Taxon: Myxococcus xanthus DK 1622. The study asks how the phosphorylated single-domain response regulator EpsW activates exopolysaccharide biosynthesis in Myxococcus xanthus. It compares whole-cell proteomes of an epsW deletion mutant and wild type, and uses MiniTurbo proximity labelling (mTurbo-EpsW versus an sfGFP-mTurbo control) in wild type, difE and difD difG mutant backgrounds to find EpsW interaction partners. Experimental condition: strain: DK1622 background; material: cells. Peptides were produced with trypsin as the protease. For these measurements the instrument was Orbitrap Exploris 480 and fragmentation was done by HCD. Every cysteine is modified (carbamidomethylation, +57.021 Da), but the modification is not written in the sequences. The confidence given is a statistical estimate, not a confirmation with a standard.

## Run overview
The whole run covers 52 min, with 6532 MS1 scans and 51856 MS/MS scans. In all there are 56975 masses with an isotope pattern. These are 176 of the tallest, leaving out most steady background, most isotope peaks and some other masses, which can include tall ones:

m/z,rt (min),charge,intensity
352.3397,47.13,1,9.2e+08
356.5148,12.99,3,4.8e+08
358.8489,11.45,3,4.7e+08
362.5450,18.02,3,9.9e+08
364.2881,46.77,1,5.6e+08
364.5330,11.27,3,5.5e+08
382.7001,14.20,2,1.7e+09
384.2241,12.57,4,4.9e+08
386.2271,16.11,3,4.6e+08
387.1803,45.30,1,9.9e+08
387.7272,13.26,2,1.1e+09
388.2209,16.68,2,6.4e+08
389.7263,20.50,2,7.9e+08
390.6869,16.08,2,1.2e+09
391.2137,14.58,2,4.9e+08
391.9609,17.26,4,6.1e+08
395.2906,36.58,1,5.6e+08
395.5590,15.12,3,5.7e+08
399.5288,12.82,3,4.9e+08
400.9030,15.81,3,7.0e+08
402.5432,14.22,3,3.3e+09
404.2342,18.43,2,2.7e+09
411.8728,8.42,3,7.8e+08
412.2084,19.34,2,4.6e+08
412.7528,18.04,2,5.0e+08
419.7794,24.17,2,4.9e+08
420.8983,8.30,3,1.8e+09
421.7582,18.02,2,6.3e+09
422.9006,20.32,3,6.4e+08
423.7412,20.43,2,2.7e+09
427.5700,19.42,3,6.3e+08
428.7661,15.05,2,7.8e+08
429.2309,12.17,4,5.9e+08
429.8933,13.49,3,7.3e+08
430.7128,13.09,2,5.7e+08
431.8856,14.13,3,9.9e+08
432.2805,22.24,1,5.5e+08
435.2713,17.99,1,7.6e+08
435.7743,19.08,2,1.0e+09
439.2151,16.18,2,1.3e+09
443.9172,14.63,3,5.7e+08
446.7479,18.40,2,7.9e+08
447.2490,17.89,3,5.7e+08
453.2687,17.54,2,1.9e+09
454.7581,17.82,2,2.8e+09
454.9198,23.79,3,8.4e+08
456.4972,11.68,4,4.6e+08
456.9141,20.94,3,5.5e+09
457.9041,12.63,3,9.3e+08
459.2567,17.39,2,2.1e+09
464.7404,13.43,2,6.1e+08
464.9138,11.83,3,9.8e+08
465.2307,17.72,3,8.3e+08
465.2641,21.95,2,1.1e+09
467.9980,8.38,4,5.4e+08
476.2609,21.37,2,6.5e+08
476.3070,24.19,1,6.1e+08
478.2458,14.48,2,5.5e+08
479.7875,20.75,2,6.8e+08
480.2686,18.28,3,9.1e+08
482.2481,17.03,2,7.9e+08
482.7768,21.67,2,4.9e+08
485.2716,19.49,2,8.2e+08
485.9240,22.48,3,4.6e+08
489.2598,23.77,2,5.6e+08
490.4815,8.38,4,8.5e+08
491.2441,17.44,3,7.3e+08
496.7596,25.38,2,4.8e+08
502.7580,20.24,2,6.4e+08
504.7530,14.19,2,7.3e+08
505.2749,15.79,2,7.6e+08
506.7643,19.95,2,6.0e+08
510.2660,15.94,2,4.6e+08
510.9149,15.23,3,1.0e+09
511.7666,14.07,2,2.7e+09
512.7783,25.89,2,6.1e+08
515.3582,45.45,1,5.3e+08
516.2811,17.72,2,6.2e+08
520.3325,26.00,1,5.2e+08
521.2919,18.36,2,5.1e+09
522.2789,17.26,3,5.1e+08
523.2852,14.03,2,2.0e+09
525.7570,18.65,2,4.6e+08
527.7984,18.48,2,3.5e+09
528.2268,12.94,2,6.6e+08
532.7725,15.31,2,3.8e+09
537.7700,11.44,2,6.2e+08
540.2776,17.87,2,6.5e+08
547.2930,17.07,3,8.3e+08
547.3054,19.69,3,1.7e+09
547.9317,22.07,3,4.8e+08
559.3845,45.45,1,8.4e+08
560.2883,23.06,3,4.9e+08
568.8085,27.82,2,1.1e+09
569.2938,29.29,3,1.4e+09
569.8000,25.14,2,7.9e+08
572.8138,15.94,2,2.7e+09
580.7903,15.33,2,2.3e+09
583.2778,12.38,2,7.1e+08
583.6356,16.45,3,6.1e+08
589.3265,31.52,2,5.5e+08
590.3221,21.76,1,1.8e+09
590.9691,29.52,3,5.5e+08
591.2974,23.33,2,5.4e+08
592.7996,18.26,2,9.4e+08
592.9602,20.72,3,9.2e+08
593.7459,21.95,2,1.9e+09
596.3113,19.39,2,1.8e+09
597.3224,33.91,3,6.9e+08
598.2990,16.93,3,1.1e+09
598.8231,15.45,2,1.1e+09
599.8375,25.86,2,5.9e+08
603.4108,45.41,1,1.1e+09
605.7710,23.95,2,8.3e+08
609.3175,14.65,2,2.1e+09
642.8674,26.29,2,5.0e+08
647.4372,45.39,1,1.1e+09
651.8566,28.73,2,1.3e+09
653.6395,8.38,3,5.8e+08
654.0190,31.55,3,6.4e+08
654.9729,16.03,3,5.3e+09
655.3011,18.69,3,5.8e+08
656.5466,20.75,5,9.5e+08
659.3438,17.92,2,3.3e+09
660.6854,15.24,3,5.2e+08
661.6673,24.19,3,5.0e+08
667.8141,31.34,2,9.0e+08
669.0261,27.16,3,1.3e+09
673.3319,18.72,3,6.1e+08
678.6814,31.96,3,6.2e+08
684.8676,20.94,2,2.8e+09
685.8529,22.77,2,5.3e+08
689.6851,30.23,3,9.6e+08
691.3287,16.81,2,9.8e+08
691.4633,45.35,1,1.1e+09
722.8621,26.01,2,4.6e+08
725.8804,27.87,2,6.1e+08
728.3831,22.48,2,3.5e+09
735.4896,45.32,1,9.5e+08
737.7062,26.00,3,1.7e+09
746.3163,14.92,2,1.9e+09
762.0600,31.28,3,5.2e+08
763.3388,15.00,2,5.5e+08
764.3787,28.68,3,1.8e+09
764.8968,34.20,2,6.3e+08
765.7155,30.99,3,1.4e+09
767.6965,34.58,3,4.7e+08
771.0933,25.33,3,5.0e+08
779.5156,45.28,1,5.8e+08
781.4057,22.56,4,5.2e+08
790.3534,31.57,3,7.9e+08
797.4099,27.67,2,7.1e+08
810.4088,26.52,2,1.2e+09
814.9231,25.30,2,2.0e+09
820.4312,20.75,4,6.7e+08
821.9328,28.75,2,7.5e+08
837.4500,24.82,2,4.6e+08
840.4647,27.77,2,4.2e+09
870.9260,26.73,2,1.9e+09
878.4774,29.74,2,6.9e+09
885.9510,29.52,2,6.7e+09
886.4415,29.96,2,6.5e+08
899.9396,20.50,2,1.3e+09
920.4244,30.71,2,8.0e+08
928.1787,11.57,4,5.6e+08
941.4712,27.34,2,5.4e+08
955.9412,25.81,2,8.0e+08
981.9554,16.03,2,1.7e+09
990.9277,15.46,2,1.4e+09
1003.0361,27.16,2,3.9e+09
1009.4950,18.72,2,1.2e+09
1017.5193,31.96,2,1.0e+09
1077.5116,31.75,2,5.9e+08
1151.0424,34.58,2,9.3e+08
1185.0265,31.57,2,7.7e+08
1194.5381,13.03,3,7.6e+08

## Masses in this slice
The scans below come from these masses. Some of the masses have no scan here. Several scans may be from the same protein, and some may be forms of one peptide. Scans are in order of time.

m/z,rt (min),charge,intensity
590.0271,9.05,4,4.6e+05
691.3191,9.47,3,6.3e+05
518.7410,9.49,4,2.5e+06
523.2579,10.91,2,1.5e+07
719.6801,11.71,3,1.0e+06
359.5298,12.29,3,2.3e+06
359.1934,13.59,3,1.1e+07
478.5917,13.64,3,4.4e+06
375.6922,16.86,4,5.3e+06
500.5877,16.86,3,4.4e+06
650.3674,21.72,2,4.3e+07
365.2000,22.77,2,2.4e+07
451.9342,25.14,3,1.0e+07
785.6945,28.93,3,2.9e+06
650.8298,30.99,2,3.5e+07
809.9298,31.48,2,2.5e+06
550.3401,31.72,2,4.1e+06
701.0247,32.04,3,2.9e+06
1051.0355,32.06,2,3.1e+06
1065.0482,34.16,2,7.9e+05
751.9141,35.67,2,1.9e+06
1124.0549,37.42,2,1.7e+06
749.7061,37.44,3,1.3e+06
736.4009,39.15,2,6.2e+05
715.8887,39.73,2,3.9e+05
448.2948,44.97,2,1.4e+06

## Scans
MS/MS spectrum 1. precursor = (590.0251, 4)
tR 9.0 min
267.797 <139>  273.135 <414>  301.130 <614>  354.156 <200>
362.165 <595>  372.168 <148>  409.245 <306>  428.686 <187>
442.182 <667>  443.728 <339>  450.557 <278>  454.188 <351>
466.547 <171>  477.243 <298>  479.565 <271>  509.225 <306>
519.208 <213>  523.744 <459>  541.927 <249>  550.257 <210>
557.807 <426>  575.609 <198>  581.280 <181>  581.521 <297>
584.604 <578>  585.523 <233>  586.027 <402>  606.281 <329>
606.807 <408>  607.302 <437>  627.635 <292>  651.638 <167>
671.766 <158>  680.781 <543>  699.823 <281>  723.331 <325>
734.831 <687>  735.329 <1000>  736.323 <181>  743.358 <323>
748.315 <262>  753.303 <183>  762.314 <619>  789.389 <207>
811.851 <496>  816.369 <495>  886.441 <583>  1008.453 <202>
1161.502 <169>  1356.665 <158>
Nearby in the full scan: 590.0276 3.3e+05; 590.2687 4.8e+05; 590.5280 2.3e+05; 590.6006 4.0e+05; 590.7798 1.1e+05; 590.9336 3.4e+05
Fragment matches: 477.243 [y5] | 606.281 [y6] | 606.807 [y12++] | 450.557 [y13+++] | 479.565 [y14+++] | 735.329 [b6] | 1008.453 [b9] | 743.358 [b14++] | 584.604 [b16+++] | 627.635 [b17+++] | 734.831 [b14-NH3++] | 585.523 [prec-H2O++++]
Proposed sequence: ERYQSAGESHGLVAHEEASSGR
Assignment confidence: 70%
Alternatives: another sequence or form (confidence 30%)

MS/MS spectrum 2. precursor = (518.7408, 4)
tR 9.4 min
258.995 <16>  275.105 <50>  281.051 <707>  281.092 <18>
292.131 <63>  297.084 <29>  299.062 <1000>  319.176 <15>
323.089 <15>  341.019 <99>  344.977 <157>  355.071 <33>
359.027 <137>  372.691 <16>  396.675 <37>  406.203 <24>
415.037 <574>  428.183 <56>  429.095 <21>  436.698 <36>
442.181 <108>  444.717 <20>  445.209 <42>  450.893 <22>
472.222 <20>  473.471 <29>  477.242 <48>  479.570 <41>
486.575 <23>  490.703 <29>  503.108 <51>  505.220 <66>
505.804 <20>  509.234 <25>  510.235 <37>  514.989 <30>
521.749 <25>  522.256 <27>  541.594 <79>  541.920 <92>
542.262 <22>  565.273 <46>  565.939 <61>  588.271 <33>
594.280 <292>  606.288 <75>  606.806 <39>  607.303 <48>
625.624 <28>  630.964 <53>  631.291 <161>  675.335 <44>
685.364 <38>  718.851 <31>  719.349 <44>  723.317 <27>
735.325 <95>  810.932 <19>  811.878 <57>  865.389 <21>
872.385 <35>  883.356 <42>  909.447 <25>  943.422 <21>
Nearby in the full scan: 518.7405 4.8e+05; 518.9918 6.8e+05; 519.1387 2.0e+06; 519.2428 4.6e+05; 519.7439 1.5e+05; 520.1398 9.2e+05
Fragment matches: 319.176 [y3] | 406.203 [y4] | 477.242 [y5] | 606.288 [y6] | 735.325 [y7] | 872.385 [y8] | 436.698 [y8++] | 943.422 [y9] | 472.222 [y9++] | 521.749 [y10++] | 606.806 [y12++] | 675.335 [y13++] | 718.851 [y14++] | 479.570 [y14+++] | 811.878 [y16++] | 541.594 [y16+++] | 594.280 [y18+++] | 292.131 [b2] | 565.273 [b11++] | 588.271 [y6-H2O] | 428.183 [y8-NH3++] | 275.105 [b2-NH3] | 522.256 [y10++ iso1] | 607.303 [y12++ iso1] | 719.349 [y14++ iso1]
Proposed sequence: YQSAGESHGLVAHEEASSGR
Assignment confidence: 99%

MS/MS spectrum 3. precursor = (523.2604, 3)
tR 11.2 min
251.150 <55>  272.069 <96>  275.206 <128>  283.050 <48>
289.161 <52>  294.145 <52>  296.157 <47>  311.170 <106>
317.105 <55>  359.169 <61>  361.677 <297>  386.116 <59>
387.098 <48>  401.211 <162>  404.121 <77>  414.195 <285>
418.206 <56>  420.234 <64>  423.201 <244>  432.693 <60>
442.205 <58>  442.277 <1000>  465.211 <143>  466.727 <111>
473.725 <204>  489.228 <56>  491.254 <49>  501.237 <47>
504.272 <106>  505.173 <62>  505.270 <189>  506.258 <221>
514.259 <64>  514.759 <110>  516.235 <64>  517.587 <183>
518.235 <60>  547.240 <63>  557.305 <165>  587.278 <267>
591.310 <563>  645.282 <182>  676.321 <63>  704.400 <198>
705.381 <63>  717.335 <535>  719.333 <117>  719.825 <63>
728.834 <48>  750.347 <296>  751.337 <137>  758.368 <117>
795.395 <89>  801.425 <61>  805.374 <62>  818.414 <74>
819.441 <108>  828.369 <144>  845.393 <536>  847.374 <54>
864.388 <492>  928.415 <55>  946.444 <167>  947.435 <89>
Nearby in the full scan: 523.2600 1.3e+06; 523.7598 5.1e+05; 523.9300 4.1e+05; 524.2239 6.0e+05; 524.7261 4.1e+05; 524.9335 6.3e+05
Fragment matches: 275.206 [y2] | 504.272 [y4] | 591.310 [y5] | 296.157 [y5++] | 704.400 [y6] | 491.254 [y8++] | 587.278 [b5] | 294.145 [b5++] | 750.347 [b6] | 864.388 [b7] | 432.693 [b7++] | 801.425 [y7-NH3] | 401.211 [y7-NH3++] | 847.374 [b7-NH3] | 517.587 [prec-NH3+++]
Proposed sequence: SIRDDYNISNDKK
Assignment confidence: 99%
Likely co-fragmented peptide: VTQCDPGIR [z=2] - 442.277 [y4] | 557.305 [y5] | 717.335 [y6] | 845.393 [y7] | 946.444 [y8]

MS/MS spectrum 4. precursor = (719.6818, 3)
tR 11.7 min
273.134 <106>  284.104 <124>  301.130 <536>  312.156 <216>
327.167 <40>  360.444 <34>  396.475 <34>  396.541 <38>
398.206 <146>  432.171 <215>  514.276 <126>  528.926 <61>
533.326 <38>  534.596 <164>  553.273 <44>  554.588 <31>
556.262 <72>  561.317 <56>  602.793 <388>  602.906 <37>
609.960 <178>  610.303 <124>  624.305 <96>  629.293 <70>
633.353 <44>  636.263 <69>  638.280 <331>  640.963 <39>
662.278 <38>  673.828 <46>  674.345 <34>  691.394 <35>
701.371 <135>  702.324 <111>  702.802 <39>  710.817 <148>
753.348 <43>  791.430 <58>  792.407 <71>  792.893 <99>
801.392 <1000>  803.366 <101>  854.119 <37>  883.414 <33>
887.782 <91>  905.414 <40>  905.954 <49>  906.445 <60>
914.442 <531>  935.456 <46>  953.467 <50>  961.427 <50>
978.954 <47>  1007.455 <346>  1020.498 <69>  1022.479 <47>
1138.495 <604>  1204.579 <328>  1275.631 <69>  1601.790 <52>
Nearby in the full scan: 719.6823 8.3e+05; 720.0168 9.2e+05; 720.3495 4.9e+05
Fragment matches: 633.353 [y6] | 791.430 [y8] | 906.445 [y9] | 1020.498 [y11] | 1204.579 [y13] | 602.793 [y13++] | 1275.631 [y14] | 673.828 [y15++] | 1601.790 [y18] | 801.392 [y18++] | 914.442 [y20++] | 609.960 [y20+++] | 978.954 [y21++] | 1022.479 [y22++] | 556.262 [b5] | 953.467 [b10] | 792.893 [y18-NH3++] | 312.156 [b3-H2O] | 935.456 [b10-H2O] | 327.167 [PGTA internal] | 398.206 [PGTAA internal]
Proposed sequence: LSEPEPGTAAPSGGDSASSSKPK
Assignment confidence: 99%
Likely co-fragmented peptide: YHMGFSSDHTTR [z=2] - 301.130 [b2] | 432.171 [b3] | 514.276 [y4] | 636.263 [b5] | 803.366 [y7] | 1007.455 [y9] | 1138.495 [y10]

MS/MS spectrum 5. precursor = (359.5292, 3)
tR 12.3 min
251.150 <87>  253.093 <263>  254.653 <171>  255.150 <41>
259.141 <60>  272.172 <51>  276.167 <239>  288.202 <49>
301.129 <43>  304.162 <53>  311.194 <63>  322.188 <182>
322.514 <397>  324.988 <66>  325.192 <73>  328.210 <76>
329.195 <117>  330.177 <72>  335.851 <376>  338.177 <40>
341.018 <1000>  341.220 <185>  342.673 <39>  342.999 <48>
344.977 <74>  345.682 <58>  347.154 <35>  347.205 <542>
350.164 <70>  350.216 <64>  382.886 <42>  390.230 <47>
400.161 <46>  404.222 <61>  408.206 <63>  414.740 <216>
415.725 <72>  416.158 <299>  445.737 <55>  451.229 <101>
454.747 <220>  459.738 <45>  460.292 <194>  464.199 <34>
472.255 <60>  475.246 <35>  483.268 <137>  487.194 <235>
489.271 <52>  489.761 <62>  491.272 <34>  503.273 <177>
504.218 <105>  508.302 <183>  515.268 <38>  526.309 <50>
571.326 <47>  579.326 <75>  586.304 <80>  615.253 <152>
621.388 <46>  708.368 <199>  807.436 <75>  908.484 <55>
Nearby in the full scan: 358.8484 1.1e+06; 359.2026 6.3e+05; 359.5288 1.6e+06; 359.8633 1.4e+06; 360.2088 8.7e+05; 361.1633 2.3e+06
Fragment matches: 322.188 [y2] | 451.229 [y3] | 579.326 [y4] | 708.368 [y5] | 807.436 [y6] | 404.222 [y6++] | 908.484 [y7] | 454.747 [y7++] | 503.273 [y8++] | 335.851 [y8+++] | 345.682 [y5-H2O++] | 445.737 [y7-H2O++]
Proposed sequence: APTVEKEFR
Assignment confidence: 99%
Likely co-fragmented peptide: DHYAQLATR [z=3] - 253.093 [b2] | 276.167 [y2] | 347.205 [y3] | 416.158 [b3] | 487.194 [b4] | 615.253 [b5]

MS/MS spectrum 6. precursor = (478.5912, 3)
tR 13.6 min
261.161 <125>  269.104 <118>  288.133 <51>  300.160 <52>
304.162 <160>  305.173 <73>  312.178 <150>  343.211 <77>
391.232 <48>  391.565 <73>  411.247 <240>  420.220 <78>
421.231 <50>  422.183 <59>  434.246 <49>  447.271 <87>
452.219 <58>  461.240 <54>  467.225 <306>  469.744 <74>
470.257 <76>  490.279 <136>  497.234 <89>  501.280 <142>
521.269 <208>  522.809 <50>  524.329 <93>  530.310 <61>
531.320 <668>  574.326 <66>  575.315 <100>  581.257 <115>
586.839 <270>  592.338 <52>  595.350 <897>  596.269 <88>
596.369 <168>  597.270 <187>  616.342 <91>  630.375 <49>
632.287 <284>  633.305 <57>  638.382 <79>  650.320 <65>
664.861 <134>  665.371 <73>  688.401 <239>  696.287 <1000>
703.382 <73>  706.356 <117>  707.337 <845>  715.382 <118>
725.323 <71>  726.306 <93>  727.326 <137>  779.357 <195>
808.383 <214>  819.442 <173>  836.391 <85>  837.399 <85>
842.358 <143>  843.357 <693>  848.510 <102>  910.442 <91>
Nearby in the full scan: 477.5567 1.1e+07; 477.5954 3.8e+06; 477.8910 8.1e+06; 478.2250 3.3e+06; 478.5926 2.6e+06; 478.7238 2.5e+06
Fragment matches: 312.178 [y2] | 411.247 [y3] | 524.329 [y4] | 848.510 [y7] | 531.320 [y9++] | 595.350 [y10++] | 910.442 [b8] | 522.809 [y9-NH3++] | 586.839 [y10-NH3++]
Proposed sequence: DEQGRPLNIVHR
Assignment confidence: 99%
Likely co-fragmented peptide: SRVFTDEEYER [z=3] - 304.162 [y2] | 343.211 [b3] | 467.225 [y3] | 490.279 [b4] | 596.269 [y4] | 706.356 [b6]

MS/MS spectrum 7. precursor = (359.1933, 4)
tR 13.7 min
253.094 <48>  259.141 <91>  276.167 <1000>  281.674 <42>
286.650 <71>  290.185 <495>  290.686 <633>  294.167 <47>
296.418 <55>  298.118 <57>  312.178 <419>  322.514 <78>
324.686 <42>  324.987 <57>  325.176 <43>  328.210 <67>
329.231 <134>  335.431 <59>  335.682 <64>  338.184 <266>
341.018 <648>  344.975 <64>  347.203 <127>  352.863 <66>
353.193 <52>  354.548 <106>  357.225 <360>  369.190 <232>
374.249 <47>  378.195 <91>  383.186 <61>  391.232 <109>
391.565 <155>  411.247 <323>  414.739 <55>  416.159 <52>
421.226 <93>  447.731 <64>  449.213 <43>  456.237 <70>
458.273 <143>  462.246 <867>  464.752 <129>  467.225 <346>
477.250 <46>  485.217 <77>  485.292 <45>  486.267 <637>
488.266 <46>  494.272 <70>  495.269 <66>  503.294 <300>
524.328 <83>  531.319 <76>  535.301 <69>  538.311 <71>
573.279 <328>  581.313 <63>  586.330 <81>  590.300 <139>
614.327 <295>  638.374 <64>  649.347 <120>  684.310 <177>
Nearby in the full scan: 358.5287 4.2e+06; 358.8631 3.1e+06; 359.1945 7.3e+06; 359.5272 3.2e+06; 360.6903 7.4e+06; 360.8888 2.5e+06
Same neutral mass as scan 6, at another charge and at about the same time. Shared peaks include scan 6's y2, y3, y4 and y9++.
Fragment matches: 312.178 [y2] | 411.247 [y3] | 524.328 [y4] | 638.374 [y5] | 531.319 [y9++] | 354.548 [y9+++] | 294.167 [y2-H2O]
Proposed sequence: DEQGRPLNIVHR
Assignment confidence: 90%

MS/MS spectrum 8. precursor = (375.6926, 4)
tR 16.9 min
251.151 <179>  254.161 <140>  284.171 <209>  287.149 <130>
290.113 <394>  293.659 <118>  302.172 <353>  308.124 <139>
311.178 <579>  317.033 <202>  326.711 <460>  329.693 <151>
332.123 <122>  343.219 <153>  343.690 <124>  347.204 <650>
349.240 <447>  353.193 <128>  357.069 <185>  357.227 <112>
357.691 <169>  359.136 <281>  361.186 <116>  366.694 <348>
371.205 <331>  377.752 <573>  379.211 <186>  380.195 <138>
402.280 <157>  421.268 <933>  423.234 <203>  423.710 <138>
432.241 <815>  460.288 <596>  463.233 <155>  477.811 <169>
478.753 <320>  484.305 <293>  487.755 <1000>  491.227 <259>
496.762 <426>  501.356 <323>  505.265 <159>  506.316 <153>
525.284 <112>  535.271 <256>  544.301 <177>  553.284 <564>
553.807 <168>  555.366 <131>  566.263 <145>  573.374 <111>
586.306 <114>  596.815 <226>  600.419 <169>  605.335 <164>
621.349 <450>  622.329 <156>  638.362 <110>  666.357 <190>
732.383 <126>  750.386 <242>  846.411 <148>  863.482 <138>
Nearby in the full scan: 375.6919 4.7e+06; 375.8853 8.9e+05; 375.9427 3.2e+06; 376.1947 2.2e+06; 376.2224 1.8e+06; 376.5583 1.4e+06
Fragment matches: 284.171 [y2] | 371.205 [y3] | 621.349 [y5] | 311.178 [y5++] | 750.386 [y6] | 863.482 [y7] | 432.241 [y7++] | 496.762 [y8++] | 596.815 [y10++] | 308.124 [b3] | 353.193 [y3-H2O] | 302.172 [y5-H2O++] | 732.383 [y6-H2O] | 366.694 [y6-H2O++] | 423.234 [y7-H2O++] | 487.755 [y8-H2O++] | 544.301 [y9-H2O++] | 290.113 [b3-H2O] | 380.195 [LEH internal]
Proposed sequence: GYSSLELEHLSHK
Assignment confidence: 99%

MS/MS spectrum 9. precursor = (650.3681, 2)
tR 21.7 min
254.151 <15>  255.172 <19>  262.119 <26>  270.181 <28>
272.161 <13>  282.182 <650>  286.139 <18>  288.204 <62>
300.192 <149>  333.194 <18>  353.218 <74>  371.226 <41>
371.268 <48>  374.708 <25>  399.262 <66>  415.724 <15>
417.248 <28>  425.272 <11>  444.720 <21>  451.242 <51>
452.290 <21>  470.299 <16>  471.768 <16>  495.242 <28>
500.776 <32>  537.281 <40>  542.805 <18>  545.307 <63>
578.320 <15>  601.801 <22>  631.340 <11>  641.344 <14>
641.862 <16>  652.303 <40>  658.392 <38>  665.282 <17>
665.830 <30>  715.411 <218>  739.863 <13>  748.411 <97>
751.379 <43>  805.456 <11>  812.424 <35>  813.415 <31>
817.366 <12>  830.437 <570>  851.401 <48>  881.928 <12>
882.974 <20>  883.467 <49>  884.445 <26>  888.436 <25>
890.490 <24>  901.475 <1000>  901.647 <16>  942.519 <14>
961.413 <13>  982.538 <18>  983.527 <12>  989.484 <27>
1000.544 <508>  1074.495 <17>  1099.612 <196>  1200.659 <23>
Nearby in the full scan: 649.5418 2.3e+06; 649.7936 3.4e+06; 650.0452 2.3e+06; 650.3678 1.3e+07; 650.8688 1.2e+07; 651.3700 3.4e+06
Fragment matches: 830.437 [y7] | 415.724 [y7++] | 901.475 [y8] | 451.242 [y8++] | 1000.544 [y9] | 500.776 [y9++] | 1099.612 [y10] | 300.192 [b3] | 399.262 [b4] | 470.299 [b5] | 812.424 [y7-H2O] | 813.415 [y7-NH3] | 883.467 [y8-H2O] | 884.445 [y8-NH3] | 982.538 [y9-H2O] | 282.182 [b3-H2O] | 452.290 [b5-H2O] | 371.268 [a4] | 270.181 [VVA internal]
Proposed sequence: LSVVAEQLANQK
Assignment confidence: 40%
Alternatives: LVSVAEQLANQK (confidence 5%); another sequence or form (confidence 55%)
Likely co-fragmented peptide: FNEDGTHDTTFGAGGVTHVDFGTGR [z=4] - 262.119 [b2] | 537.281 [y5] | 652.303 [y6] | 751.379 [y7] | 888.436 [y8] | 989.484 [y9]

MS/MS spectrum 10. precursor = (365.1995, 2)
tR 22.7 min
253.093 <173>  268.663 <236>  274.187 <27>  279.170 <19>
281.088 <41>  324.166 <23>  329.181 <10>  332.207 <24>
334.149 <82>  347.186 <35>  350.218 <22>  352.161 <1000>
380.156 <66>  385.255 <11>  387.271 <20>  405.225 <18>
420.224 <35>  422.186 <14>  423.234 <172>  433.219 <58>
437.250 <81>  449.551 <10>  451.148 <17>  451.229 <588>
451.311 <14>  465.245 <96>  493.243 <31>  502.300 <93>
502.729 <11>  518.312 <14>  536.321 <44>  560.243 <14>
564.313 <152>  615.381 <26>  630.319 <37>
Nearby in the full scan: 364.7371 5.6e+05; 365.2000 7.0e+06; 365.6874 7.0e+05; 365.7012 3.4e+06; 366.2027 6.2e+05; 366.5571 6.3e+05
Fragment matches: nothing assigned
Proposed sequence: no confident match

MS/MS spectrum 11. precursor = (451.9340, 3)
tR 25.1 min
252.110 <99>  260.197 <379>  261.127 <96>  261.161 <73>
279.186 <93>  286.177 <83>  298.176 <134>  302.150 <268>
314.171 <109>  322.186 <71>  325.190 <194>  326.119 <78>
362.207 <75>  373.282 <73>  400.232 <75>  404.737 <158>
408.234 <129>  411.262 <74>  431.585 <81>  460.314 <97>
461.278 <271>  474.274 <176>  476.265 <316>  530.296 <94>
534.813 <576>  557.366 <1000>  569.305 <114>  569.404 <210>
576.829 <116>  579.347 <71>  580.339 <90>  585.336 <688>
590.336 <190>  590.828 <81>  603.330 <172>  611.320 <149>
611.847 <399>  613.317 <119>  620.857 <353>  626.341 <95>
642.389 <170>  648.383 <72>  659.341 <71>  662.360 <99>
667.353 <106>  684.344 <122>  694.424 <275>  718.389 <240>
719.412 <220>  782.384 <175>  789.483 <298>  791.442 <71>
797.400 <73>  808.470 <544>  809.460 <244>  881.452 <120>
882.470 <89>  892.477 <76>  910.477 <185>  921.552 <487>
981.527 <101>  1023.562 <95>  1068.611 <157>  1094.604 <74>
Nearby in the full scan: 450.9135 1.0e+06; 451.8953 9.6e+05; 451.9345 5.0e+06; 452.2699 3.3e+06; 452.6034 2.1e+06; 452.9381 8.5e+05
Fragment matches: 260.197 [y2] | 373.282 [y3] | 460.314 [y4] | 557.366 [y5] | 279.186 [y5++] | 694.424 [y6] | 808.470 [y7] | 404.737 [y7++] | 921.552 [y8] | 461.278 [y8++] | 1068.611 [y9] | 534.813 [y9++] | 585.336 [y10++] | 620.857 [y11++] | 286.177 [b3] | 981.527 [b9] | 1094.604 [b10] | 791.442 [y7-NH3] | 576.829 [y10-NH3++] | 611.847 [y11-H2O++] | 252.110 [NH internal] | 261.161 [FL internal] | 298.176 [PSI internal] | 362.207 [TFL internal] | 411.262 [PSIL internal]
Proposed sequence: LATFLNHPSILK
Assignment confidence: 99%

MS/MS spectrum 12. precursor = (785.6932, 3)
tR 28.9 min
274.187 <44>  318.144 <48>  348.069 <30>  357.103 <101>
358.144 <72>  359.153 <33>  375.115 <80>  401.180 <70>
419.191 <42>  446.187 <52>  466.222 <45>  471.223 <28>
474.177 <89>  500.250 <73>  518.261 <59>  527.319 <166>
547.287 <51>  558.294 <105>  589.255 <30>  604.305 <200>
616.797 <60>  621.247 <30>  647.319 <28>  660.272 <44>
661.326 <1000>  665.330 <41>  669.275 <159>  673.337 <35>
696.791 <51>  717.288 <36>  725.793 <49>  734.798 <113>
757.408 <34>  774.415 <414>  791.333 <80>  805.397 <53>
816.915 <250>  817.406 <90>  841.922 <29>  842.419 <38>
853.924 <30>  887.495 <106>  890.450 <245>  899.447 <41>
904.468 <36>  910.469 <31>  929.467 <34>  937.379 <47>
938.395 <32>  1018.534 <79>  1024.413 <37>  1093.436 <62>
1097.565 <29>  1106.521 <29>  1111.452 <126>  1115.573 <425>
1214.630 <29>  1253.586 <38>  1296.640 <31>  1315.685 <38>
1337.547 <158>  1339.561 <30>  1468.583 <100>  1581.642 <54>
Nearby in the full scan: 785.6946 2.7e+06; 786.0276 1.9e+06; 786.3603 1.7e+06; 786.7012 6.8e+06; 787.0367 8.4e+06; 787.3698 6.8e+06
Fragment matches: 547.287 [y5] | 604.305 [y6] | 661.326 [y7] | 774.415 [y8] | 887.495 [y9] | 1018.534 [y10] | 318.144 [b3] | 937.379 [b8] | 1024.413 [b9] | 1111.452 [b10] | 1337.547 [b12] | 669.275 [b12++] | 1468.583 [b13] | 734.798 [b13++] | 1581.642 [b14] | 791.333 [b14++] | 1093.436 [b10-H2O] | 660.272 [b12-H2O++] | 725.793 [b13-H2O++] | 358.144 [PEM internal] | 359.153 [GSVD internal]
Proposed sequence: GPYGDHFYSSPEMLLGGSVDAR
Assignment confidence: 90%

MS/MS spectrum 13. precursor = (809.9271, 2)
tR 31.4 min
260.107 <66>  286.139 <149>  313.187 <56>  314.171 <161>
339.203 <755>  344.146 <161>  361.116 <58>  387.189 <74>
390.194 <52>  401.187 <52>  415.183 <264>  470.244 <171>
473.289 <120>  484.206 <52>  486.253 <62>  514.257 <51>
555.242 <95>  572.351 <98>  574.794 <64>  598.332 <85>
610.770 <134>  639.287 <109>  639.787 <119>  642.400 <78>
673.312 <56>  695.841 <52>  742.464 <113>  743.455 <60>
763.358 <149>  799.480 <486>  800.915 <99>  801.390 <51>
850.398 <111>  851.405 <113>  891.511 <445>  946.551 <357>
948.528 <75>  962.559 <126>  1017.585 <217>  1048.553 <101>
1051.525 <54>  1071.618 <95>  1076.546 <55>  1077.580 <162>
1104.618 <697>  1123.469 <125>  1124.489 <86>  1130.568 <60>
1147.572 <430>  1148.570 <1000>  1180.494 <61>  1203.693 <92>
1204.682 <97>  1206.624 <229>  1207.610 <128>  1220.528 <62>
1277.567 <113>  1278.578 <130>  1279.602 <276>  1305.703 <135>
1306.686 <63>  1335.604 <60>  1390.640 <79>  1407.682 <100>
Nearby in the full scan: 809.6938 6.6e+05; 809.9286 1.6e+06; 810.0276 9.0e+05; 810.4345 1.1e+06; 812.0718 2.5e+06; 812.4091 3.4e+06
Fragment matches: 598.332 [y4] | 891.511 [y7] | 962.559 [y8] | 1077.580 [y9] | 1206.624 [y10] | 1305.703 [y11] | 314.171 [b3] | 639.287 [b6-H2O] | 800.915 [prec-H2O++]
Proposed sequence: LAEVEDAPPVLFYR
Assignment confidence: 90%
Alternatives: AVDEVSAFGGIVALNR picked at isotope +1 (confidence 5%)

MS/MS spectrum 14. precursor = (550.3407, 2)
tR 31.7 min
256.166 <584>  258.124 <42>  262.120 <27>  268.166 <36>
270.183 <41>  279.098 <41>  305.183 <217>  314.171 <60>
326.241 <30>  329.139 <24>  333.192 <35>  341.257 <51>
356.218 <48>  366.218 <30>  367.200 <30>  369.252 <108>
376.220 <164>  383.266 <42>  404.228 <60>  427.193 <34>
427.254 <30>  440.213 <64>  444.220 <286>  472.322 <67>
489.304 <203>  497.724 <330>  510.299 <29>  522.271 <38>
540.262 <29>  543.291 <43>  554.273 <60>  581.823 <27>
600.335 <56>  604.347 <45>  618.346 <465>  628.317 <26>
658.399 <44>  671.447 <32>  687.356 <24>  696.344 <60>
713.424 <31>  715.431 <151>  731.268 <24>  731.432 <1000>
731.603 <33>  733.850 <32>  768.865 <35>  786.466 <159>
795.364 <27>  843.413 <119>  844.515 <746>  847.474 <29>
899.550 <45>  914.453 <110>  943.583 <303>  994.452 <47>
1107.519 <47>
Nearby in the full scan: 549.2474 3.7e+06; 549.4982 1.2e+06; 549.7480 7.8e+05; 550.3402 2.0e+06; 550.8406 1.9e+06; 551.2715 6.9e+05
Fragment matches: 305.183 [y3] | 376.220 [y4] | 489.304 [y5] | 618.346 [y6] | 731.432 [y7] | 366.218 [y7++] | 844.515 [y8] | 943.583 [y9] | 256.166 [b3] | 369.252 [b4] | 600.335 [y6-H2O] | 713.424 [y7-H2O] | 341.257 [a4] | 314.171 [ELA internal] | 326.241 [VLL internal] | 356.218 [LLE internal] | 427.254 [LELA internal]
Proposed sequence: GVVLLELATGK
Assignment confidence: 99%

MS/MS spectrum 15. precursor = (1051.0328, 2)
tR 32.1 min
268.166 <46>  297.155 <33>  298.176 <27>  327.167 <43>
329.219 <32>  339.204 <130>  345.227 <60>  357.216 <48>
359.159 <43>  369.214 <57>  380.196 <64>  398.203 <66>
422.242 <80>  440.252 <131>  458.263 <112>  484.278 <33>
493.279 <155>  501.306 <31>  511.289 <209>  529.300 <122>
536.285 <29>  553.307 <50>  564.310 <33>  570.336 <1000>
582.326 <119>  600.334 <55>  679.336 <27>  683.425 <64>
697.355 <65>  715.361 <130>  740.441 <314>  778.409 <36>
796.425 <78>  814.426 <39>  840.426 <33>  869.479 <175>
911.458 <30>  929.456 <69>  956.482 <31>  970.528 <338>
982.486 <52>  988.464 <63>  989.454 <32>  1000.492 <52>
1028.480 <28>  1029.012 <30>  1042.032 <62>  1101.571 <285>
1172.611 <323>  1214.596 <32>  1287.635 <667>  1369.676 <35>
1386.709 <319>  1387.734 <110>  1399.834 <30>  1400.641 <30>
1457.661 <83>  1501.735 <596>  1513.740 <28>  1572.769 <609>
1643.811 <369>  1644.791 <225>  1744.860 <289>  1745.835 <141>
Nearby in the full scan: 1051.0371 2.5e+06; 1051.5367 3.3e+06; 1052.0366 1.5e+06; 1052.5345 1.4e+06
Fragment matches: 345.227 [y3] | 570.336 [y5] | 683.425 [y6] | 740.441 [y7] | 869.479 [y8] | 970.528 [y9] | 1101.571 [y10] | 1172.611 [y11] | 1287.635 [y12] | 1386.709 [y13] | 1501.735 [y14] | 1572.769 [y15] | 1643.811 [y16] | 1744.860 [y17] | 357.216 [b4] | 458.263 [b5] | 529.300 [b6] | 600.334 [b7] | 715.361 [b8] | 814.426 [b9] | 929.456 [b10] | 1000.492 [b11] | 553.307 [y5-NH3] | 1369.676 [y13-NH3] | 339.204 [b4-H2O] | 440.252 [b5-H2O] | 511.289 [b6-H2O] | 582.326 [b7-H2O] | 697.355 [b8-H2O] | 796.425 [b9-H2O] | 911.458 [b10-H2O] | 982.486 [b11-H2O] | 1400.641 [b15-H2O] | 1513.740 [b16-H2O] | 329.219 [a4] | 501.306 [a6] | 1042.032 [prec-H2O++] | 268.166 [GLP internal] | 359.159 [TAAD internal]
Proposed sequence: AATLTAADVDAMTEGLPQGLR
Assignment confidence: 99%

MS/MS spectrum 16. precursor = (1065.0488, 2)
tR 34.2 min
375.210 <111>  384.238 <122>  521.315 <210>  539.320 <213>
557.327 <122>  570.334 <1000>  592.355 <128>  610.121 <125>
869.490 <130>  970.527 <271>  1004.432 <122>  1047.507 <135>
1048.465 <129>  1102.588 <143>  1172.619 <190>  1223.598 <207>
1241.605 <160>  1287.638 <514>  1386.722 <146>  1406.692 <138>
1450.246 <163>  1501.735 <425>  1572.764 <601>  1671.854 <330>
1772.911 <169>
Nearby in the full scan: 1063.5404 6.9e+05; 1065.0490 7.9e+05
Fragment matches: 570.334 [y5] | 869.490 [y8] | 970.527 [y9] | 1172.619 [y11] | 1287.638 [y12] | 1386.722 [y13] | 1501.735 [y14] | 1572.764 [y15] | 1671.854 [y16] | 1772.911 [y17] | 557.327 [b6] | 539.320 [b6-H2O]
Proposed sequence: AATLTVADVDAMTEGLPQGLR
Assignment confidence: 99%

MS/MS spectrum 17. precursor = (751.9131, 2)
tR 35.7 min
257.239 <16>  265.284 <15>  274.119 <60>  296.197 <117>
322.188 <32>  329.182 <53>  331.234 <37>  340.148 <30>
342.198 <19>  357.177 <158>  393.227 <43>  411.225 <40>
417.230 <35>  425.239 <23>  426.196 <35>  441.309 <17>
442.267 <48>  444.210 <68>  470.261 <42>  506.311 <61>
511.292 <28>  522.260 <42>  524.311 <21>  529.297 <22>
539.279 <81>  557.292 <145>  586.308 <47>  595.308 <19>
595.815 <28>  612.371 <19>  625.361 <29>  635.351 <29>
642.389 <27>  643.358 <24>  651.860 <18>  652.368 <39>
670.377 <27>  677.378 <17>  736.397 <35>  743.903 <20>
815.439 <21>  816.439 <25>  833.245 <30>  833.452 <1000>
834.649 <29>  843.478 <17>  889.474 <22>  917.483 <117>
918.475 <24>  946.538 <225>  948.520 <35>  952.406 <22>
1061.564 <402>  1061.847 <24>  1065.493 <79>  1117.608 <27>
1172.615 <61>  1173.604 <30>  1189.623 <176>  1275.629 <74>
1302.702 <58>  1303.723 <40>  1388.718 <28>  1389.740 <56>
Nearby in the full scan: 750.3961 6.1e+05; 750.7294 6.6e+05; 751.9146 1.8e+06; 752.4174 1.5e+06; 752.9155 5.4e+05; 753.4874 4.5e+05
Fragment matches: 322.188 [y2] | 393.227 [y3] | 506.311 [y4] | 635.351 [y5] | 736.397 [y6] | 833.452 [y7] | 417.230 [y7++] | 946.538 [y8] | 1061.564 [y9] | 1189.623 [y10] | 1302.702 [y11] | 651.860 [y11++] | 1389.740 [y12] | 442.267 [b4] | 557.292 [b5] | 670.377 [b6] | 815.439 [y7-H2O] | 586.308 [y10-H2O++] | 296.197 [b3-H2O] | 425.239 [b4-NH3] | 539.279 [b5-H2O] | 652.368 [b6-H2O] | 529.297 [a5] | 329.182 [SLQ internal] | 357.177 [LQD internal] | 444.210 [SLQD internal] | 470.261 [LQDL internal]
Proposed sequence: ISLQDLPTELAFR
Assignment confidence: 99%

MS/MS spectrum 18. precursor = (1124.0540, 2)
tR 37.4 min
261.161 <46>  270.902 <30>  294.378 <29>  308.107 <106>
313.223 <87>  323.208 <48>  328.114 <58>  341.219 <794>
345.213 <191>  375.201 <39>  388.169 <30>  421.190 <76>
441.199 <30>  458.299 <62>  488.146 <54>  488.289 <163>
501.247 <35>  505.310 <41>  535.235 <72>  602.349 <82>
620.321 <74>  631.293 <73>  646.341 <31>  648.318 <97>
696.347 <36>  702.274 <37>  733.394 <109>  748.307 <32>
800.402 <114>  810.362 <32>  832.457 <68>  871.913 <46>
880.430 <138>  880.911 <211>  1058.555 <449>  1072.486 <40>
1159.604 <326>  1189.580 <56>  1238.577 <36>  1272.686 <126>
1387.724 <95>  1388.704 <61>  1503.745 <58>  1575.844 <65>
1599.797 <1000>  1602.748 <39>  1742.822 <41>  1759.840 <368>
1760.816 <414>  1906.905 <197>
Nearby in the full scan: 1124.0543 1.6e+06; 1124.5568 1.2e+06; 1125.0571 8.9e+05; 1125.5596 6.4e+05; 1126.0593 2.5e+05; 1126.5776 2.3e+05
Fragment matches: 345.213 [y3] | 458.299 [y4] | 602.349 [y6] | 733.394 [y7] | 832.457 [y8] | 1058.555 [y10] | 1159.604 [y11] | 1272.686 [y12] | 1387.724 [y13] | 1599.797 [y15] | 800.402 [y15++] | 1759.840 [y16] | 1906.905 [y17] | 341.219 [b3] | 488.289 [b4] | 648.318 [b5] | 1742.822 [y16-NH3] | 871.913 [y16-NH3++] | 323.208 [b3-H2O] | 631.293 [b5-NH3] | 313.223 [a3] | 620.321 [a5] | 261.161 [LF internal] | 308.107 [FC internal] | 328.114 [PDD internal] | 421.190 [LFC internal] | 441.199 [PDDI internal] | 488.146 [CPDD internal]
Proposed sequence: NLLFCPDDITPEVMGSLPTK
Assignment confidence: 99%

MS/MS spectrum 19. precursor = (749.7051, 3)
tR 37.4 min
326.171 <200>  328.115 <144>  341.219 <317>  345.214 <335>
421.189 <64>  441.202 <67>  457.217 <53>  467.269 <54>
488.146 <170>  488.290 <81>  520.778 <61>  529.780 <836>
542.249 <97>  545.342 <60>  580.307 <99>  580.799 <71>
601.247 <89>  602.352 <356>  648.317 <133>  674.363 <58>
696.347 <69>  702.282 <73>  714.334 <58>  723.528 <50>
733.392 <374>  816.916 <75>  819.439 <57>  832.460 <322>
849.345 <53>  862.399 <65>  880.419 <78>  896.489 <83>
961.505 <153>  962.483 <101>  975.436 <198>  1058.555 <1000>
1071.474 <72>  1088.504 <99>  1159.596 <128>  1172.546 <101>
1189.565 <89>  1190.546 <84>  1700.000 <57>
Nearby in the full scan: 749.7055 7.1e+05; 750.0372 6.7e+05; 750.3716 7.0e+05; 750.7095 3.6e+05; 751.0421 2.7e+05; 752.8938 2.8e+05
The same neutral mass as scan 18, in a different charge state and at about the same time. Recurring here: scan 18's b4, b5, y3, y6, y7, y8, y10 and y11.
Fragment matches: 345.214 [y3] | 602.352 [y6] | 733.392 [y7] | 832.460 [y8] | 961.505 [y9] | 1058.555 [y10] | 529.780 [y10++] | 1159.596 [y11] | 580.307 [y11++] | 880.419 [y16++] | 341.219 [b3] | 488.290 [b4] | 648.317 [b5] | 975.436 [b8] | 1088.504 [b9] | 1189.565 [b10] | 520.778 [y10-H2O++] | 1071.474 [b9-NH3] | 1172.546 [b10-NH3] | 326.171 [PEV internal] | 328.115 [PDD internal] | 421.189 [LFC internal] | 441.202 [PDDI internal] | 488.146 [CPDD internal] | 542.249 [PDDIT internal]
Proposed sequence: NLLFCPDDITPEVMGSLPTK
Assignment confidence: 99%

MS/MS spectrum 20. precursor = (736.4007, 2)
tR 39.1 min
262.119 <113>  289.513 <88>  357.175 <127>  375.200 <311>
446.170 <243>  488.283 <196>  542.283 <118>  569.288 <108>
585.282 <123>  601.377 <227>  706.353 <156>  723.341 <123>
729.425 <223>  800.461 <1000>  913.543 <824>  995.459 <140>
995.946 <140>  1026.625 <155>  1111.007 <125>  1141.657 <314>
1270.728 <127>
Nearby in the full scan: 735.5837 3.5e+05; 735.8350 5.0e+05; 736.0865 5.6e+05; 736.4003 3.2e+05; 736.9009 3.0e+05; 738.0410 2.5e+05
Fragment matches: 375.200 [y3] | 488.283 [y4] | 729.425 [y6] | 800.461 [y7] | 913.543 [y8] | 1026.625 [y9] | 1141.657 [y10] | 446.170 [b4] | 357.175 [QDL internal]
Proposed sequence: AMQDLLAQLIAER
Assignment confidence: 99%

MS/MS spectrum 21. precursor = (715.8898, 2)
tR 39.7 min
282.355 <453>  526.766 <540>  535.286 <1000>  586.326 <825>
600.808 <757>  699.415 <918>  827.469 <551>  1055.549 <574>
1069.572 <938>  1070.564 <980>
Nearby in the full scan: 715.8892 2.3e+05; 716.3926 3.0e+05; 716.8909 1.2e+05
Fragment matches: 586.326 [b5] | 699.415 [b6] | 827.469 [b7] | 1069.572 [b9]
Proposed sequence: LPVEFIQQNMVL
Assignment confidence: 80%
Alternatives: another sequence or form (confidence 20%)

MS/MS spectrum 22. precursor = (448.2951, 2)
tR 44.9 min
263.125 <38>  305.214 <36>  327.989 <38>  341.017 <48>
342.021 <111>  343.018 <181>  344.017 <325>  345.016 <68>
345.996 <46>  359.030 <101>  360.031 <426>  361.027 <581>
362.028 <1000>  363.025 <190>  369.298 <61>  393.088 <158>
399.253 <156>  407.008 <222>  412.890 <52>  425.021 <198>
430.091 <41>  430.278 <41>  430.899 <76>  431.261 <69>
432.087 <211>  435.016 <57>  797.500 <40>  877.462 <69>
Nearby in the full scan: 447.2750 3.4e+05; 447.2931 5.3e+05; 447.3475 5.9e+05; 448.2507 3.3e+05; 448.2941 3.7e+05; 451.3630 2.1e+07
Fragment matches: nothing assigned
Proposed sequence: not identified

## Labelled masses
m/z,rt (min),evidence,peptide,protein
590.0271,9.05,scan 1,ERYQSAGESHGLVAHEEASSGR (uncertain),"non-specific serine/threonine protein kinase (Q1DAC3), if the peptide is right"
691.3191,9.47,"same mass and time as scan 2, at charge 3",YQSAGESHGLVAHEEASSGR,non-specific serine/threonine protein kinase (Q1DAC3)
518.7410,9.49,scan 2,YQSAGESHGLVAHEEASSGR,non-specific serine/threonine protein kinase (Q1DAC3)
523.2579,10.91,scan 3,SIRDDYNISNDKK,Membrane protein (Q1CY80)
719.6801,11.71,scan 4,LSEPEPGTAAPSGGDSASSSKPK,SNF2 domain/helicase domain protein (Q1CW61)
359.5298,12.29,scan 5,APTVEKEFR,Membrane protein (Q1CY80)
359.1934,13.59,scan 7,DEQGRPLNIVHR,non-specific serine/threonine protein kinase (Q1DAC3)
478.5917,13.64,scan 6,DEQGRPLNIVHR,non-specific serine/threonine protein kinase (Q1DAC3)
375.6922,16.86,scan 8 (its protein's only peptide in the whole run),GYSSLELEHLSHK,Membrane protein (Q1CZF5) (rests on one peptide)
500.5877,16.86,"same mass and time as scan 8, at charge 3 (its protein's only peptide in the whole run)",GYSSLELEHLSHK,Membrane protein (Q1CZF5) (rests on one peptide)
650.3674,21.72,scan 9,LSVVAEQLANQK (only a guess),-
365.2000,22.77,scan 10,unassigned,-
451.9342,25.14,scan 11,LATFLNHPSILK,non-specific serine/threonine protein kinase (Q1DAC3)
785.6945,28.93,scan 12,GPYGDHFYSSPEMLLGGSVDAR,non-specific serine/threonine protein kinase (Q1DAC3)
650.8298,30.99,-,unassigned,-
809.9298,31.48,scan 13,LAEVEDAPPVLFYR,topA
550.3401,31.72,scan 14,GVVLLELATGK,non-specific serine/threonine protein kinase (Q1DAC3)
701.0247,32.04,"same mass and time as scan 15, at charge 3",AATLTAADVDAMTEGLPQGLR,non-specific serine/threonine protein kinase (Q1DAC3)
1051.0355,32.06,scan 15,AATLTAADVDAMTEGLPQGLR,non-specific serine/threonine protein kinase (Q1DAC3)
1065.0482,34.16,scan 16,AATLTVADVDAMTEGLPQGLR,a variant or close relative of non-specific serine/threonine protein kinase (Q1DAC3)
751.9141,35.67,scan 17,ISLQDLPTELAFR,SNF2 domain/helicase domain protein (Q1CW61)
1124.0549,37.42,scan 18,NLLFCPDDITPEVMGSLPTK,non-specific serine/threonine protein kinase (Q1DAC3)
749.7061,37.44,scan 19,NLLFCPDDITPEVMGSLPTK,non-specific serine/threonine protein kinase (Q1DAC3)
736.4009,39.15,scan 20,AMQDLLAQLIAER,SNF2 domain/helicase domain protein (Q1CW61)
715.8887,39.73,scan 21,LPVEFIQQNMVL (uncertain),"Membrane protein (Q1CY80), if the peptide is right"
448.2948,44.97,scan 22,unassigned,-

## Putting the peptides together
- Scans 2, 6, 7, 11, 12, 14, 15, 16, 18 and 19: 8 peptides of non-specific serine/threonine protein kinase (MXAN_2177, Q1DAC3) or of its close relatives. Scan 1 may belong here too.
- Scans 3 and 5: 2 peptides of Membrane protein (MXAN_6520, Q1CY80). These scans cover residues 183-195 and 694-702 of its 894 residues. Scan 21 may belong here too.
- Scans 4, 17 and 20: 3 peptides of SNF2 domain/helicase domain protein (MXAN_7249, Q1CW61). These scans cover residues 52-64, 442-464 and 841-853 of its 994 residues.